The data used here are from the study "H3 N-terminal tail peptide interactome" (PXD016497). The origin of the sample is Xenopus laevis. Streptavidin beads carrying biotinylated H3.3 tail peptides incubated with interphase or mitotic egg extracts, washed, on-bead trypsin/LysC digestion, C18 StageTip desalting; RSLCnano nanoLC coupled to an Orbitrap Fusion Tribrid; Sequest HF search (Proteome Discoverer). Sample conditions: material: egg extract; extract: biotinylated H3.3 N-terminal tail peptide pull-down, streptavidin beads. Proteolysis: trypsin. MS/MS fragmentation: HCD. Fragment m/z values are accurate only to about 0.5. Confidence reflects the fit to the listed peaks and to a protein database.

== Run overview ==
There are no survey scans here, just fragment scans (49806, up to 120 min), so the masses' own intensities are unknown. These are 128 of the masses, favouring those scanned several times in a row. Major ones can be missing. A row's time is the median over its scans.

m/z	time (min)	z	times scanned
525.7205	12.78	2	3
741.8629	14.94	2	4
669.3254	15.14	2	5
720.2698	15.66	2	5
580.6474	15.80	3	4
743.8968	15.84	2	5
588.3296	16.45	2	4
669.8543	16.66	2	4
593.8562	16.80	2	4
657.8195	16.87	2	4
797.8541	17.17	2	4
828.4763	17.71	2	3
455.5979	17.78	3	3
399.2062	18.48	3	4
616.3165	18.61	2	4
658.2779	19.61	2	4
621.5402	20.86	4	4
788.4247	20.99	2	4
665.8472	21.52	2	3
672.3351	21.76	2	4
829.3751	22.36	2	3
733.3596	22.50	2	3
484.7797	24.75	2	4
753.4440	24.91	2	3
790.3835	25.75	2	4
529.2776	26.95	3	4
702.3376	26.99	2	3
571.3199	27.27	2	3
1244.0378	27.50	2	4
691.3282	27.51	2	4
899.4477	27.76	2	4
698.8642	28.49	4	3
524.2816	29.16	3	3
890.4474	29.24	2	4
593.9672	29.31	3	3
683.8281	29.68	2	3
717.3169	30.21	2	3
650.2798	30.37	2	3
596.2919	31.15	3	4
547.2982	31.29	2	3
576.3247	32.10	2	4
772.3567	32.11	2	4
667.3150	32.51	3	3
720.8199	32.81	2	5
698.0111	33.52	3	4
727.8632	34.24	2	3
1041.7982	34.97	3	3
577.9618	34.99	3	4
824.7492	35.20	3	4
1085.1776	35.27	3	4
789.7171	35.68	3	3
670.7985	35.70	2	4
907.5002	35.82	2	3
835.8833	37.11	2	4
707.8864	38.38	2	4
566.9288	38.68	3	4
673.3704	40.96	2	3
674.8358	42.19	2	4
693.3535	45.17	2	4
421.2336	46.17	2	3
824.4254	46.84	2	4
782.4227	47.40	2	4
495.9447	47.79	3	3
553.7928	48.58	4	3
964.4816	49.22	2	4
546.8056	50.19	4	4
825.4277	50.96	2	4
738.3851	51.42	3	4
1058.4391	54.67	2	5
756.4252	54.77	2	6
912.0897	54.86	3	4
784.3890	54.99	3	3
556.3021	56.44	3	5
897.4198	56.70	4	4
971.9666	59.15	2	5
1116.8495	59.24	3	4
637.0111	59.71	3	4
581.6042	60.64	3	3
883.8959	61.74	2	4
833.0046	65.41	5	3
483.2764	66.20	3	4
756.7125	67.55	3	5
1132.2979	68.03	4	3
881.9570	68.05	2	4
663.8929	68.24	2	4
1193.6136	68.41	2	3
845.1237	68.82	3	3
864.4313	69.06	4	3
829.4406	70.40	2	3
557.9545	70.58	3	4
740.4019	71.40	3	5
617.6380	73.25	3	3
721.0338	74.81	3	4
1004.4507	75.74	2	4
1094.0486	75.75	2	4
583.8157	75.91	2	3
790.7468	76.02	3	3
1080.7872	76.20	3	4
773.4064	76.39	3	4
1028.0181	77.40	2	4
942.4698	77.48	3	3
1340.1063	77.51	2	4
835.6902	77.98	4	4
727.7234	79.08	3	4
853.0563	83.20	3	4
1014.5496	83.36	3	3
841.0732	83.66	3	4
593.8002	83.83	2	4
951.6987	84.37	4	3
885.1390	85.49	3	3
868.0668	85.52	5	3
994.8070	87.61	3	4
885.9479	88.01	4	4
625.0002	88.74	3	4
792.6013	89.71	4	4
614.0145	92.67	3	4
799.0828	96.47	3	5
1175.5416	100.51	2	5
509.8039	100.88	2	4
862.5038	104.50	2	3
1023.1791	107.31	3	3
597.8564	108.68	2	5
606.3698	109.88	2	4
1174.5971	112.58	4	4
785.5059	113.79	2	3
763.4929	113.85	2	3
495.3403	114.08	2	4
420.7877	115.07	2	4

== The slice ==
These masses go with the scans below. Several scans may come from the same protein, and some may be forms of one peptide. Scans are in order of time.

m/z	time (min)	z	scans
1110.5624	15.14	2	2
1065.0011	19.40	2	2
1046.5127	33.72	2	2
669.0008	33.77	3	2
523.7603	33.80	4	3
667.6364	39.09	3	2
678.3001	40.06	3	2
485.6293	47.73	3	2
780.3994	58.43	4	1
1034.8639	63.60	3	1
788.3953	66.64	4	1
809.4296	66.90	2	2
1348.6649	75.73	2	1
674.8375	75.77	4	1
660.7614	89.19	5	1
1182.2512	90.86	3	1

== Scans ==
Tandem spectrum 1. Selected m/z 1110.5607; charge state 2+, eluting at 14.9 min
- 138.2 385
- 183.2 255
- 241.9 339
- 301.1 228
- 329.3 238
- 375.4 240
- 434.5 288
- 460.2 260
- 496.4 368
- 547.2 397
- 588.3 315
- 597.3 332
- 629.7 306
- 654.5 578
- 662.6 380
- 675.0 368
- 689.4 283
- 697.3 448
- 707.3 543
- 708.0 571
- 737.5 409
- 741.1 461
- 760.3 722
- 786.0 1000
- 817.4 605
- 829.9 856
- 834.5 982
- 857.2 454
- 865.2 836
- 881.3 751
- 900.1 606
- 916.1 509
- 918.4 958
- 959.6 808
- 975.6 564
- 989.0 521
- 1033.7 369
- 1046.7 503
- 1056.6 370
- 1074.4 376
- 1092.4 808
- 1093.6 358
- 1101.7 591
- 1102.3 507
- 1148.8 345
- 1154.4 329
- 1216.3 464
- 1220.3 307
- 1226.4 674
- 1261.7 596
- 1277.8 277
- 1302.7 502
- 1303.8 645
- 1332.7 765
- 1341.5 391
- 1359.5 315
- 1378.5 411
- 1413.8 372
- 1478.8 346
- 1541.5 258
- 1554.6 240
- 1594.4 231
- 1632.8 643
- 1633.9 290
Peptide candidates:
#1 KSGVTDHYALDDTHALHLAR - 0.90
Source protein: Methylcrotonoyl-CoA carboxylase beta chain, mitochondrial (mccc2.S, A2VD97)
Fragment assignments: [(918.4, "y8"), (1332.7, "y12"), (1632.8, "y14"), (817.4, "y7"), (1261.7, "y11"), (1101.7, "prec-H2O 2+"), (707.3, "b7-H2O"), (1046.7, "y19 2+"), (1302.7, "b12"), (697.3, "a7"), (1033.7, "y9"), (496.4, "y4"), (588.3, "b6"), (1633.9, "y14 isotope")]

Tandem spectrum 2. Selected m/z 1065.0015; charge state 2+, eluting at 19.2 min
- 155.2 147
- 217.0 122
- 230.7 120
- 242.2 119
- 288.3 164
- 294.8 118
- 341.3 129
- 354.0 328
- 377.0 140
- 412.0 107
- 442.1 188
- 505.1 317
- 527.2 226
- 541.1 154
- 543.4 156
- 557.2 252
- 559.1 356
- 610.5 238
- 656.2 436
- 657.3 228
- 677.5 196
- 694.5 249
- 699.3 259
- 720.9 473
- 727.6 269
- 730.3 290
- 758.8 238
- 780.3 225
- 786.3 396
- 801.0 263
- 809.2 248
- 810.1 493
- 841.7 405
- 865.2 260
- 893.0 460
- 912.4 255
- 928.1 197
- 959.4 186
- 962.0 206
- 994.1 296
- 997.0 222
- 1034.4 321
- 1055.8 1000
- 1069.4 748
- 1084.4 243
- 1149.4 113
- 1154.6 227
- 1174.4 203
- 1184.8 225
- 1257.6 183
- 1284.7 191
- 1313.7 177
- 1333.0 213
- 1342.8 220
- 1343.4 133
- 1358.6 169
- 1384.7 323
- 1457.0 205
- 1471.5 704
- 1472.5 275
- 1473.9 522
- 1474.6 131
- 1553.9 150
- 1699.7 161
Peptide candidates:
#1 AATGEEVSAEDLGGADLHCRK - 0.99
Source protein: Methylcrotonoyl-CoA carboxylase beta chain, mitochondrial (mccc2.S, A2VD97)
Fragment assignments: [(1055.8, "prec-H2O 2+"), (1069.4, "y10"), (1471.5, "y14"), (656.2, "y5"), (786.3, "y15 2+"), (559.1, "b6"), (1384.7, "y13"), (994.1, "y19 2+"), (1472.5, "y14 isotope"), (657.3, "y5 isotope"), (1313.7, "y12"), (1358.6, "b15"), (1699.7, "y16"), (543.4, "y4"), (541.1, "b6-H2O"), (412.0, "b5-H2O")]

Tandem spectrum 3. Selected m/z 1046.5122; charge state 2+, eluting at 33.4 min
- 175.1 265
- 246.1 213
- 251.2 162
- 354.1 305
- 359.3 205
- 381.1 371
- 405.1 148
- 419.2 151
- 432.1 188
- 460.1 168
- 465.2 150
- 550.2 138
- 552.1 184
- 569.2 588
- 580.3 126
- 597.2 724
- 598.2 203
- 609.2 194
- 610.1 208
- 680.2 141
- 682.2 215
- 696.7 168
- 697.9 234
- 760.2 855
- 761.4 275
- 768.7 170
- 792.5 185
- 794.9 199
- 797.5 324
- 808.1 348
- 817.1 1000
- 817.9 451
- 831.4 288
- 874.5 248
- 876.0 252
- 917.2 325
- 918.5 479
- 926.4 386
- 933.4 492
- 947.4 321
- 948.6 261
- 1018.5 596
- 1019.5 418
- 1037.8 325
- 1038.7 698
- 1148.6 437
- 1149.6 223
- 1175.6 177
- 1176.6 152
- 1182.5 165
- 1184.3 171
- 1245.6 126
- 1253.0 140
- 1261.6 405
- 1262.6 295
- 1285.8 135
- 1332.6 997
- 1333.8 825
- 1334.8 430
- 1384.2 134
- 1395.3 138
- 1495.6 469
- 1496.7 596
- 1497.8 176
Compared with scan 1, the neutral mass is about 128.10 Da lighter. Shared peaks include scan 1's y8, y11 and y12. Moved by the same mass: that scan's b6 to 460.1 (b5 here).
Peptide candidates:
#1 SGVTDHYALDDTHALHLAR - 0.99
Source protein: Methylcrotonoyl-CoA carboxylase beta chain, mitochondrial (mccc2.S, A2VD97)
Fragment assignments: [(817.1, "y14 2+ or y7"), (1332.6, "y12"), (760.2, "b7"), (1333.8, "y12 isotope"), (597.2, "b6"), (918.5, "y8"), (1495.6, "y13"), (1148.6, "y10"), (1261.6, "y11"), (926.4, "b9-H2O"), (1037.8, "prec-H2O 2+"), (1262.6, "y11 isotope"), (831.4, "b8"), (175.1, "y1"), (874.5, "y15 2+"), (1149.6, "y10 isotope"), (246.1, "y2"), (359.3, "y3"), (598.2, "b6 isotope"), (609.2, "y5"), (432.1, "a5"), (460.1, "b5"), (680.2, "y6")]

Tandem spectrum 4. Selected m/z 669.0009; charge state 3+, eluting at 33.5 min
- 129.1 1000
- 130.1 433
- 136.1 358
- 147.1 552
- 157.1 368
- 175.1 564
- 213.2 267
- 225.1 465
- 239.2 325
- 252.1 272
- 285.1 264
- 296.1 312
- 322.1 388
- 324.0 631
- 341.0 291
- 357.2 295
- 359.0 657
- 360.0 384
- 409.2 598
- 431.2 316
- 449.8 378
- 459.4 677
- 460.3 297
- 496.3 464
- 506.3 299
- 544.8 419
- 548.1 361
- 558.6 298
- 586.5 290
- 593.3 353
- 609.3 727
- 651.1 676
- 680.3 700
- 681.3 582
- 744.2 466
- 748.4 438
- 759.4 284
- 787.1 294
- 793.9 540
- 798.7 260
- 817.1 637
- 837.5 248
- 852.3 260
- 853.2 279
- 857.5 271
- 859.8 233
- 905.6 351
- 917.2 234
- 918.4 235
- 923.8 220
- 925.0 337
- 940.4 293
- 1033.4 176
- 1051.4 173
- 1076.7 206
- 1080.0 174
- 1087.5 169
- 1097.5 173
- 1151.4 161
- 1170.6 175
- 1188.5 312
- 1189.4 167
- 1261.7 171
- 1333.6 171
Compared with scan 3, this peptide measures about 87.03 Da lighter. Shared peaks include scan 3's y1, y3, y5, y6, y8 and y11. Shifted by that mass: scan 3's b8 to 744.2 (b7 here).
Peptide candidates:
#1 GVTDHYALDDTHALHLAR - 0.99
Source protein: Methylcrotonoyl-CoA carboxylase beta chain, mitochondrial (mccc2.S, A2VD97)
Fragment assignments: [(129.1, "a2"), (609.3, "y5"), (680.3, "y6"), (359.0, "y3"), (817.1, "y14 2+"), (409.2, "y7 2+"), (175.1, "y1"), (744.2, "b7"), (496.3, "y4"), (748.4, "y13 2+"), (157.1, "b2"), (136.1, "Imm-Y"), (925.0, "y16 2+"), (1188.5, "b11"), (341.0, "y6 2+ or y3-H2O"), (857.5, "b8"), (918.4, "y8"), (1033.4, "y9"), (1261.7, "y11"), (1087.5, "b10"), (1189.4, "b11 isotope")]

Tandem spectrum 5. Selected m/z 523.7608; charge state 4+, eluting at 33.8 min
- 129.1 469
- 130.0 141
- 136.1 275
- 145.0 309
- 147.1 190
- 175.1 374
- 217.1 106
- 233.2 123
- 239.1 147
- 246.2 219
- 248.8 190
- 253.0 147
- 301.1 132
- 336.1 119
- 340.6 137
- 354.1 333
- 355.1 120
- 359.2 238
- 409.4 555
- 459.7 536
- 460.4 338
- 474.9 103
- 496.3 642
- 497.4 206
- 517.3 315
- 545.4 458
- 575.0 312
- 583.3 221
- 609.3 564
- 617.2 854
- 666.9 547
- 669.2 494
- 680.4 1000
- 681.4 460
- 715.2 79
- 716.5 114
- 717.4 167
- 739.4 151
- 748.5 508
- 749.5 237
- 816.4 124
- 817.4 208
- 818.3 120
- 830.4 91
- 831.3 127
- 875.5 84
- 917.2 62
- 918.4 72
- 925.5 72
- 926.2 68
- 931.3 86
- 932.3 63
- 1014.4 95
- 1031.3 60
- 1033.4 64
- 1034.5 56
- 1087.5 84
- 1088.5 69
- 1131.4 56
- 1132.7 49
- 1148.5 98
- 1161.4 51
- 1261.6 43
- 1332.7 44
The same neutral mass as scan 3, in a different charge state and at about the same time. The peaks in common include scan 3's y2, y3, y5, y6, y8, y10, y11 and y12.
Peptide candidates:
#1 SGVTDHYALDDTHALHLAR - 0.99
Source protein: Methylcrotonoyl-CoA carboxylase beta chain, mitochondrial (mccc2.S, A2VD97)
Fragment assignments: [(680.4, "y6"), (617.2, "y16 3+"), (496.3, "y4"), (609.3, "y5"), (409.4, "y7 2+"), (666.9, "y12 2+"), (459.7, "y8 2+"), (748.5, "y13 2+"), (669.2, "y18 3+"), (681.4, "y6 isotope"), (175.1, "y1"), (517.3, "y9 2+"), (575.0, "y10 2+"), (145.0, "b2"), (136.1, "Imm-Y"), (359.2, "y3"), (583.3, "y15 3+"), (246.2, "y2"), (817.4, "y7 or y14 2+"), (497.4, "y4 isotope"), (248.8, "y4 2+"), (739.4, "y13-H2O 2+"), (340.6, "y6 2+"), (831.3, "b8"), (1148.5, "y10"), (918.4, "y8"), (1033.4, "y9"), (1332.7, "y12"), (1261.6, "y11")]

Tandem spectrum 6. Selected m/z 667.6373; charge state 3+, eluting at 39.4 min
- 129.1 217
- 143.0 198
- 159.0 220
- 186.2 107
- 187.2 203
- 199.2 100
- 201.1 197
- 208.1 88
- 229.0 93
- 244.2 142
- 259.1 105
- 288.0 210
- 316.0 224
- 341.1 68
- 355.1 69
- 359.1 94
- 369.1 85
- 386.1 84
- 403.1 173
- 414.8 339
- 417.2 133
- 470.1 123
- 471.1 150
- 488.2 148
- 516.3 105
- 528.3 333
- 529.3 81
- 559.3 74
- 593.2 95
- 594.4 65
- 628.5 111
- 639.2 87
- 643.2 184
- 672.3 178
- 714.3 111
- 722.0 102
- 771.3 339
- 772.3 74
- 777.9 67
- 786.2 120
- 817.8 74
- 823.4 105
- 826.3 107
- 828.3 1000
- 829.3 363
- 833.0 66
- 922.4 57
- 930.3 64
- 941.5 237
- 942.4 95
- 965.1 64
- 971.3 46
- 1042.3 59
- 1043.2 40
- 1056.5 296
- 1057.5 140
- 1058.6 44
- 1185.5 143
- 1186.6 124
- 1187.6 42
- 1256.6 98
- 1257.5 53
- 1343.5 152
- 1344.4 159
Compared with scan 2, this peptide measures about 128.10 Da lighter. The peaks in common include that scan's b6. Moved by the same mass: that scan's y5 to 528.3 (y4 here), y10 to 941.5 (y9 here), y12 to 1185.5 (y11 here), y13 to 1256.6 (y12 here), y14 to 1343.5 (y13 here).
Peptide candidates:
#1 AATGEEVSAEDLGGADLHCR - 0.99
Source protein: Methylcrotonoyl-CoA carboxylase beta chain, mitochondrial (mccc2.S, A2VD97)
Fragment assignments: [(828.3, "y8"), (829.3, "y8 isotope"), (771.3, "y7"), (414.8, "y8 2+"), (528.3, "y4"), (1056.5, "y10"), (941.5, "y9"), (143.0, "b2"), (643.2, "y5"), (672.3, "y13 2+"), (1344.4, "y13 isotope"), (1343.5, "y13"), (471.1, "y9 2+"), (1185.5, "y11"), (244.2, "b3"), (1057.5, "y10 isotope"), (1186.6, "y11 isotope"), (786.2, "y15 2+"), (714.3, "y6"), (722.0, "y14 2+"), (1256.6, "y12"), (593.2, "y11 2+"), (942.4, "y9 isotope"), (208.1, "y3 2+"), (386.1, "y7 2+"), (529.3, "y4 isotope"), (772.3, "y7 isotope"), (559.3, "b6"), (1042.3, "b11-H2O"), (1257.5, "y12 isotope"), (1043.2, "b11-H2O isotope")]

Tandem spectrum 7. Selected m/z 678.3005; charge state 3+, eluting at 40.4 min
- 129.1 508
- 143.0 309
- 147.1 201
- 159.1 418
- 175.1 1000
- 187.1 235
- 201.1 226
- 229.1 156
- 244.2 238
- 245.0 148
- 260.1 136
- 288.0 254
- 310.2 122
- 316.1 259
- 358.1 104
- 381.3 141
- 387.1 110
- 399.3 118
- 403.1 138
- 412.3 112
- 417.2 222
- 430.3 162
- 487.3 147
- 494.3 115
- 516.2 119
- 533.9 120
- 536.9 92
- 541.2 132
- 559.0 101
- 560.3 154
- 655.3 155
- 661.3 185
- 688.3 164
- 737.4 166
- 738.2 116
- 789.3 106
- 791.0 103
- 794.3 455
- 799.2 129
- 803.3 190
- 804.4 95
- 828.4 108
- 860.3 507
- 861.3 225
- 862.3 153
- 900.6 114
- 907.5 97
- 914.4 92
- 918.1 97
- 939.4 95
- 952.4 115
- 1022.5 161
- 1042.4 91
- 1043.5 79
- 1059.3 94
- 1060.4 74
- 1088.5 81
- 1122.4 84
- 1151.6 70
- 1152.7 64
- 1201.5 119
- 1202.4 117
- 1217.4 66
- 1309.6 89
Relative to scan 6, the neutral mass is about 31.99 Da heavier. The peaks in common include scan 6's b2, b3 and b6. Shifted by that mass, divided by the ion's charge: scan 6's y4 to 560.3, y7 to 803.3, y8 to 860.3, y9 2+ to 487.3, y10 to 1088.5.
Peptide candidates:
#1 AATGEEVSAEDLGGADLHC[+31.9898]R - 0.90
Source protein: Methylcrotonoyl-CoA carboxylase beta chain, mitochondrial (mccc2.S, A2VD97)
Fragment assignments: [(175.1, "y1"), (860.3, "y8"), (794.3, "b17 2+"), (143.0, "b2"), (244.2, "b3"), (861.3, "y8 isotope"), (803.3, "y7"), (737.4, "b16 2+"), (688.3, "y13 2+"), (430.3, "b5 or y12 3+"), (560.3, "y4"), (487.3, "y9 2+"), (541.2, "b6-H2O"), (310.2, "y2"), (559.0, "b6"), (804.4, "y7 isotope"), (1042.4, "b11-H2O"), (1088.5, "y10"), (1217.4, "y11")]

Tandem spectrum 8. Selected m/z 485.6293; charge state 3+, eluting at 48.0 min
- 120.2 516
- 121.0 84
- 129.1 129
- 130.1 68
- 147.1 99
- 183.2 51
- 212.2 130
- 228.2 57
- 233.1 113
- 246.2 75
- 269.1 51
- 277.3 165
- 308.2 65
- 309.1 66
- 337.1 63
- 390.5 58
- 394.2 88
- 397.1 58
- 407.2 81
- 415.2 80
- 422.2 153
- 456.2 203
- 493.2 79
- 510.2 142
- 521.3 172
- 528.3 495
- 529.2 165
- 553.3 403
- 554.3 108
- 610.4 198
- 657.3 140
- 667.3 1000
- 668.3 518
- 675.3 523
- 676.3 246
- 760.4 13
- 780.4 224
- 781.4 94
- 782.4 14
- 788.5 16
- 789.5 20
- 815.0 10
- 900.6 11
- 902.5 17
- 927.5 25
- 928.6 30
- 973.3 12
Peptide candidates:
#1 KQGTIFLGGPPLVK - 0.99
Source protein: Methylcrotonoyl-CoA carboxylase beta chain, mitochondrial (mccc2.S, A2VD97)
Fragment assignments: [(667.3, "y7"), (675.3, "b6"), (668.3, "y7 isotope"), (120.2, "Imm-F"), (528.3, "b5"), (553.3, "y5"), (676.3, "b6 isotope"), (780.4, "y8"), (456.2, "y4"), (610.4, "y6"), (521.3, "y10 2+"), (277.3, "y5 2+"), (529.2, "b5 isotope"), (510.2, "b5-H2O"), (657.3, "b6-H2O"), (129.1, "b2 2+ or y1-H2O"), (554.3, "y5 isotope"), (147.1, "y1"), (781.4, "y8 isotope"), (415.2, "b4"), (246.2, "y2"), (397.1, "b4-H2O"), (228.2, "y2-H2O"), (927.5, "y9"), (902.5, "b9"), (788.5, "b7")]

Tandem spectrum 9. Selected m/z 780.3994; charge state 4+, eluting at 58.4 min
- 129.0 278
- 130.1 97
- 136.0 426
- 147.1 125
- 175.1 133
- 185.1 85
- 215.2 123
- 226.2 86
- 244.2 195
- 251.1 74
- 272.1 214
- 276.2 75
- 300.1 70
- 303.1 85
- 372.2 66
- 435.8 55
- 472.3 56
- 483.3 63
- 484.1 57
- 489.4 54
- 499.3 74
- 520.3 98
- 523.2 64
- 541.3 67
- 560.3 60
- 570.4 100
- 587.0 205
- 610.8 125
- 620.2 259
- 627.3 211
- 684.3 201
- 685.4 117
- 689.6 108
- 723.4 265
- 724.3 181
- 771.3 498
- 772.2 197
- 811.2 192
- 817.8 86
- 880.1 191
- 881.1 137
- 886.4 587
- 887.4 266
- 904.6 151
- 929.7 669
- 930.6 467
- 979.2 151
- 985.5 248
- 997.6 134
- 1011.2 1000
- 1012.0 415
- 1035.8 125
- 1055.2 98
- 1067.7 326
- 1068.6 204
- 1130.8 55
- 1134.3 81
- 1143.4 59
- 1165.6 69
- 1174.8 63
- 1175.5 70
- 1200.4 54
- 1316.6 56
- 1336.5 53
Peptide candidates:
#1 HLRAQEIAM[+15.9949]QNHLPCVYLVDSGGANLPR - 0.99
Source protein: Methylcrotonoyl-CoA carboxylase beta chain, mitochondrial (mccc2.S, A2VD97)
Fragment assignments: [(1011.2, "b17 2+"), (929.7, "b16 2+"), (886.4, "y9"), (771.3, "y8"), (136.0, "Imm-Y"), (1067.7, "b18 2+"), (887.4, "y9 isotope"), (723.4, "b12 2+ or y14-H2O 2+"), (620.2, "b16 3+"), (985.5, "y10"), (272.1, "y2"), (627.3, "y6"), (587.0, "b15 3+"), (684.3, "y7"), (772.2, "y8 isotope"), (880.1, "b15 2+"), (175.1, "y1"), (685.4, "y7 isotope"), (570.4, "y5"), (251.1, "b2"), (499.3, "y4"), (1165.6, "b20-H2O 2+"), (1174.8, "b20 2+")]

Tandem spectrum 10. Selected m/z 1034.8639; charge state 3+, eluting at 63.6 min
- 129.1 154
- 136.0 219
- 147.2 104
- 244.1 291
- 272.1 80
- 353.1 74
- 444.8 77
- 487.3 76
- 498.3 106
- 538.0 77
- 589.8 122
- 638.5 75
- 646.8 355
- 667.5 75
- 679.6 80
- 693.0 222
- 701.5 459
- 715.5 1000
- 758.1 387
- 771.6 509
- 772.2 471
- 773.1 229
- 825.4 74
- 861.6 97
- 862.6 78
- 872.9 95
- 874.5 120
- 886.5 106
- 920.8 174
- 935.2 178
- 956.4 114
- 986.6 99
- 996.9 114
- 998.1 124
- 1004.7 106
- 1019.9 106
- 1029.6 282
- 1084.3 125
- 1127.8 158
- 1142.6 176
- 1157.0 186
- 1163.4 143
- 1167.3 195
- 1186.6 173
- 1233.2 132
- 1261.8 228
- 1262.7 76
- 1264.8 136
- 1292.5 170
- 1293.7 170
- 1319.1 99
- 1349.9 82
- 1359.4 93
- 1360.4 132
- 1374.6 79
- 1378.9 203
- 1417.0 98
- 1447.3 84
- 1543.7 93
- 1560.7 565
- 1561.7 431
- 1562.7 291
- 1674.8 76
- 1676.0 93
Compared with scan 9, the neutral mass is about 16.00 Da lighter. Shared peaks include that scan's y2, y8 and y9.
Peptide candidates:
#1 HLRAQEIAMQNHLPCVYLVDSGGANLPR - 0.90
Source protein: Methylcrotonoyl-CoA carboxylase beta chain, mitochondrial (mccc2.S, A2VD97)
Fragment assignments: [(715.5, "b12 2+"), (1560.7, "y15"), (771.6, "y8"), (1561.7, "y15 isotope"), (646.8, "b11 2+"), (1261.8, "y12"), (136.0, "Imm-Y"), (1293.7, "b24-H2O 2+"), (1292.5, "b11"), (589.8, "b10 2+"), (886.5, "y9"), (1543.7, "y15-NH3"), (272.1, "y2"), (1262.7, "y12 isotope"), (667.5, "y7-NH3")]

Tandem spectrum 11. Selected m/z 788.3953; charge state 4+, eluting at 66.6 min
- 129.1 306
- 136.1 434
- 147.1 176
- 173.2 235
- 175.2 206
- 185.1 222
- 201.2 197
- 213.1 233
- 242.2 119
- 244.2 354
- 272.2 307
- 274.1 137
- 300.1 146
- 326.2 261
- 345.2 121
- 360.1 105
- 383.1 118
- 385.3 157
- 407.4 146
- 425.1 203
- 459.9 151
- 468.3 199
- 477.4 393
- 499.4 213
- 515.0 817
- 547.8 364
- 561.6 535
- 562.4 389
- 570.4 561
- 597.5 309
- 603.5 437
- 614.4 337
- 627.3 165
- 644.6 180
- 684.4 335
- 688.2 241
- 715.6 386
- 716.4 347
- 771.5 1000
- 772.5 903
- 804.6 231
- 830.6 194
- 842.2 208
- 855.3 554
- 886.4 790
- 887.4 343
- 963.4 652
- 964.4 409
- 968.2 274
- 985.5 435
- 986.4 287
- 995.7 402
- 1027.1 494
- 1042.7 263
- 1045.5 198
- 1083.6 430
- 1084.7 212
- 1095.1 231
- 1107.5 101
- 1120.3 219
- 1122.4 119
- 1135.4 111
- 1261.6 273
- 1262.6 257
Against scan 10, this peptide measures about 47.98 Da heavier. Shared peaks include scan 10's b12 2+, y2, y8, y9 and y12.
Peptide candidates:
#1 HLRAQEIAMQNHLPC[+47.9847]VYLVDSGGANLPR - 0.85
Source protein: Methylcrotonoyl-CoA carboxylase beta chain, mitochondrial (mccc2.S, A2VD97)
Fragment assignments: [(771.5, "y8"), (886.4, "y9"), (570.4, "y5"), (1027.1, "b17 2+"), (985.5, "y10"), (136.1, "Imm-Y"), (1083.6, "b18 2+"), (715.6, "b12 2+"), (887.4, "y9 isotope"), (684.4, "y7"), (272.2, "y2"), (986.4, "y10 isotope"), (1261.6, "y12"), (499.4, "y4"), (842.2, "b22 3+"), (175.2, "y1"), (627.3, "y6"), (385.3, "y3"), (407.4, "b3"), (1107.5, "y20-H2O 2+")]

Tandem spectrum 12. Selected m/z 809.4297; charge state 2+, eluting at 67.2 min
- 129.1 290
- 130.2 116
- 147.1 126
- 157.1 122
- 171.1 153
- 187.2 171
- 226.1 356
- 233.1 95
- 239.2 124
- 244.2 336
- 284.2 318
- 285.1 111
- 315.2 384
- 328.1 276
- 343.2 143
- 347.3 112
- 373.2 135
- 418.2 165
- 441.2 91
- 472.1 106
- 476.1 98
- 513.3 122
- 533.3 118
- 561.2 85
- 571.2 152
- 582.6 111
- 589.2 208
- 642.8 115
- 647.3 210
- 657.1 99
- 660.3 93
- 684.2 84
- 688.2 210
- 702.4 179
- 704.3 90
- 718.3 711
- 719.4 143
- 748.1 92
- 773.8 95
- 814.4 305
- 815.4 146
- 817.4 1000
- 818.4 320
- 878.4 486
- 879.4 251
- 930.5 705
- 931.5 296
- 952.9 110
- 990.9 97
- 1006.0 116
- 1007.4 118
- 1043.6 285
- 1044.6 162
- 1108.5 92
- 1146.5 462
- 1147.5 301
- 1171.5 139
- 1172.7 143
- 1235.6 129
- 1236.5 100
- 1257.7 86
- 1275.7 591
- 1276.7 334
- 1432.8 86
Peptide candidates:
#1 VSGVECLIVANDATVK - 0.99
Source protein: Methylcrotonoyl-CoA carboxylase beta chain, mitochondrial (mccc2.S, A2VD97)
Fragment assignments: [(817.4, "y8"), (718.3, "y7"), (930.5, "y9"), (1275.7, "y12"), (1146.5, "y11"), (315.2, "a4"), (226.1, "b3-H2O"), (244.2, "b3"), (1276.7, "y12 isotope"), (818.4, "y8 isotope"), (1147.5, "y11 isotope"), (931.5, "y9 isotope"), (129.1, "y1-H2O"), (1043.6, "y10"), (647.3, "y6"), (688.2, "b7"), (187.2, "b2"), (418.2, "y4"), (1044.6, "y10 isotope"), (343.2, "b4"), (719.4, "y7 isotope"), (147.1, "y1"), (533.3, "y5"), (472.1, "b5"), (660.3, "a7")]

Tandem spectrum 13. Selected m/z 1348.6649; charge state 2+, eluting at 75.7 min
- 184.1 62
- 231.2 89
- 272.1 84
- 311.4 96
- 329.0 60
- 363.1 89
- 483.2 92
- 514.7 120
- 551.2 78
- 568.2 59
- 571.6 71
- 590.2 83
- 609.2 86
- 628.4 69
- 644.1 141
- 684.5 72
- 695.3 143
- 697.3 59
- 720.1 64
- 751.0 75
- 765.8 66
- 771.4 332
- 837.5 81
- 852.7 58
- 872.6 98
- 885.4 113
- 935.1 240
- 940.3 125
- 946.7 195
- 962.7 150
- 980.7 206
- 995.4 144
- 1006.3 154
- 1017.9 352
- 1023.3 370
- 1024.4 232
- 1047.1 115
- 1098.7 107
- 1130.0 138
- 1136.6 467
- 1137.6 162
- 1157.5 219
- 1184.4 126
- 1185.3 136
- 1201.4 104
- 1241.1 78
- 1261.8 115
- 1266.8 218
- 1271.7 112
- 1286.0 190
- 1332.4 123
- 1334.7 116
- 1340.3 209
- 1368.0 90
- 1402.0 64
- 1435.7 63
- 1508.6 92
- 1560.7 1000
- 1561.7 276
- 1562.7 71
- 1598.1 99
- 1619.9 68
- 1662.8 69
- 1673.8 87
Compared with scan 10, this peptide measures about 406.25 Da lighter. Recurring here: that scan's y2, y8 and y15.
Peptide candidates:
#1 AQEIAMQNHLPCVYLVDSGGANLPR - 0.90
Source protein: Methylcrotonoyl-CoA carboxylase beta chain, mitochondrial (mccc2.S, A2VD97)
Fragment assignments: [(1560.7, "y15"), (1136.6, "b10"), (1023.3, "b9"), (1017.9, "y19-H2O 2+"), (771.4, "y8"), (1561.7, "y15 isotope"), (1024.4, "b9 isotope"), (1137.6, "b10 isotope"), (1006.3, "b9-NH3"), (995.4, "a9"), (644.1, "b6"), (1184.4, "y22 2+"), (1261.8, "y12 or b24 2+"), (1098.7, "y11"), (1673.8, "y16"), (609.2, "y6-H2O"), (272.1, "y2"), (837.5, "y16 2+"), (684.5, "y7"), (1435.7, "b13"), (329.0, "b3")]

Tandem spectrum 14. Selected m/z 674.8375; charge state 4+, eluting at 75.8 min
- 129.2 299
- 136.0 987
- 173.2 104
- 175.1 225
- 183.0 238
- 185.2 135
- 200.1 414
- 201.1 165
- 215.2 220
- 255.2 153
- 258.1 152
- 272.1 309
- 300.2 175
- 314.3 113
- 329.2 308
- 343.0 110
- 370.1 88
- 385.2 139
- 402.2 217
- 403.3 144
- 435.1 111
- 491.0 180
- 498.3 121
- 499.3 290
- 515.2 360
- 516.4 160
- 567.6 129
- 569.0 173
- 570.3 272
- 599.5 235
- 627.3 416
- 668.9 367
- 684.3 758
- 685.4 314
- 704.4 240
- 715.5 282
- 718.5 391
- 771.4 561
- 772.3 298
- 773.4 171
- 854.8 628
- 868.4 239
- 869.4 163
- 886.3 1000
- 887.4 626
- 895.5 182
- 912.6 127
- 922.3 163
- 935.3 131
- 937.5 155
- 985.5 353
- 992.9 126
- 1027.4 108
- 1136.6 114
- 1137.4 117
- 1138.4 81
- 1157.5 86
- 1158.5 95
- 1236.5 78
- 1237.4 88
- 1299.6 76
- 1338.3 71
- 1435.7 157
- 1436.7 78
Same neutral mass as scan 13, at another charge and at about the same time. Recurring here: scan 13's b3, b10, b13, y2, y7 and y8.
Peptide candidates:
#1 AQEIAMQNHLPCVYLVDSGGANLPR - 0.99
Source protein: Methylcrotonoyl-CoA carboxylase beta chain, mitochondrial (mccc2.S, A2VD97)
Fragment assignments: [(886.3, "b8 or y9"), (136.0, "Imm-Y"), (684.3, "y7"), (771.4, "y8"), (627.3, "y6"), (200.1, "b2"), (718.5, "b13 2+"), (668.9, "b12 2+"), (985.5, "y10"), (685.4, "y7 isotope"), (272.1, "y2"), (329.2, "b3"), (499.3, "y4"), (570.3, "y5"), (868.4, "b8-H2O or y9-H2O"), (183.0, "b2-NH3"), (175.1, "y1"), (569.0, "b10 2+"), (1435.7, "b13"), (255.2, "y2-NH3"), (385.2, "y3"), (1136.6, "b10"), (314.3, "y6 2+"), (1436.7, "b13 isotope")]

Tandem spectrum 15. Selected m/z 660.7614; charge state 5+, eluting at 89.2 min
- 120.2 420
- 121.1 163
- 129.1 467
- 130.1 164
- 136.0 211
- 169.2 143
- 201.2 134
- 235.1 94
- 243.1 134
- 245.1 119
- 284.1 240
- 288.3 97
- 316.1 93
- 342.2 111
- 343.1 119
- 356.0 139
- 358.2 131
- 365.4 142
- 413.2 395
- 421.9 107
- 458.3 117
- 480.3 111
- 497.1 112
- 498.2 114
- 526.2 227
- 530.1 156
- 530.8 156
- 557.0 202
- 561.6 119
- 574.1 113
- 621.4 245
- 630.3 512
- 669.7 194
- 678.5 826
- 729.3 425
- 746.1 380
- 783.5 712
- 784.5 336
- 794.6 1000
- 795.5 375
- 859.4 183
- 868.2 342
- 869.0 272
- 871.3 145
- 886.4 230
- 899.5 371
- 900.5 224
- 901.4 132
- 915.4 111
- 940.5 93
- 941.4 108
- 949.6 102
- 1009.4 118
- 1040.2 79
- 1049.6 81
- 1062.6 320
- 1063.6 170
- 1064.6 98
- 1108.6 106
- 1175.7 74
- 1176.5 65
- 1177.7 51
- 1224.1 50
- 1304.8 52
Peptide candidates:
#1 KTLDVTVEKPEDPLFPADELYGIVGANLKK - 0.99
Source protein: Methylcrotonoyl-CoA carboxylase beta chain, mitochondrial (mccc2.S, A2VD97)
Fragment assignments: [(794.6, "y15 2+"), (678.5, "b12 2+"), (783.5, "b14 2+"), (630.3, "y6"), (729.3, "y7"), (746.1, "y14 2+"), (899.5, "y9"), (868.2, "y16 2+"), (1062.6, "y10"), (886.4, "b8"), (900.5, "y9 isotope"), (136.0, "Imm-Y"), (1063.6, "y10 isotope"), (530.1, "y15 3+"), (365.4, "y7 2+"), (343.1, "b3"), (1009.4, "b28 3+"), (458.3, "b4"), (915.4, "y17-H2O 2+ or y25 3+"), (941.4, "b17 2+"), (421.9, "y8 2+"), (1175.7, "y11"), (1176.5, "y11 isotope"), (1304.8, "y12")]

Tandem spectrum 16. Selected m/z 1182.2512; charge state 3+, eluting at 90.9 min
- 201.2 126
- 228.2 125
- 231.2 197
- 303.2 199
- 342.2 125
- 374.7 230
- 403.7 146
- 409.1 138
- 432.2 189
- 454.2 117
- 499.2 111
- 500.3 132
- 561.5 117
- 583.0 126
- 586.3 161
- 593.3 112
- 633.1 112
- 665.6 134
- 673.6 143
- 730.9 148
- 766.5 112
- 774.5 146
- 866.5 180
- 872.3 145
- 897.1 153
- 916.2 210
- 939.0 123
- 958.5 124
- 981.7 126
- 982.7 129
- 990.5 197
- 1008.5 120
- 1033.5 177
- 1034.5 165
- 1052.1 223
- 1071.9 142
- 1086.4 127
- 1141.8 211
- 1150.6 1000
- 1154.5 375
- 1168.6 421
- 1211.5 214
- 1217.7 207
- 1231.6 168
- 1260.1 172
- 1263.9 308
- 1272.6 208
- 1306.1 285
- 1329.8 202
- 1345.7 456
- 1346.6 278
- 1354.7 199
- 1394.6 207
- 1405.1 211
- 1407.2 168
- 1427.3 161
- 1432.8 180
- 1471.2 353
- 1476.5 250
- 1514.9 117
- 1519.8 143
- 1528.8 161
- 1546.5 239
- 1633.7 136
Peptide candidates: no reliable match

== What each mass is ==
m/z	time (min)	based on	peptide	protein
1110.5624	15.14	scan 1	KSGVTDHYALDDTHALHLAR	mccc2.S
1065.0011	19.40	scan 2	AATGEEVSAEDLGGADLHCRK	mccc2.S
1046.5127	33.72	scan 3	SGVTDHYALDDTHALHLAR	mccc2.S
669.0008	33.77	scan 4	GVTDHYALDDTHALHLAR	mccc2.S
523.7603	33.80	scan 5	SGVTDHYALDDTHALHLAR	mccc2.S
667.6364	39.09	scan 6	AATGEEVSAEDLGGADLHCR	mccc2.S
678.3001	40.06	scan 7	AATGEEVSAEDLGGADLHC[+31.9898]R	mccc2.S
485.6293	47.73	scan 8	KQGTIFLGGPPLVK	mccc2.S
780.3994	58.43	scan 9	HLRAQEIAM[+15.9949]QNHLPCVYLVDSGGANLPR	mccc2.S
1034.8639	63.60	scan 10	HLRAQEIAMQNHLPCVYLVDSGGANLPR	mccc2.S
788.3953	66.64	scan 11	HLRAQEIAMQNHLPC[+47.9847]VYLVDSGGANLPR	mccc2.S
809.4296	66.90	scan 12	VSGVECLIVANDATVK	mccc2.S
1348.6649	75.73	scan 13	AQEIAMQNHLPCVYLVDSGGANLPR	mccc2.S
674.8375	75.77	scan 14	AQEIAMQNHLPCVYLVDSGGANLPR	mccc2.S
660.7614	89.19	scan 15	KTLDVTVEKPEDPLFPADELYGIVGANLKK	mccc2.S
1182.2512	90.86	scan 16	unlabelled	-

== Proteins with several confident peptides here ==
- Scans 1, 2, 3, 4, 5, 6, 7, 8, 9, 10, 11, 12, 13, 14 and 15: 10 peptides of Methylcrotonoyl-CoA carboxylase beta chain, mitochondrial (mccc2.S, A2VD97). These scans cover residues 125-140, 152-179, 234-287 and 297-326 of its 562 residues.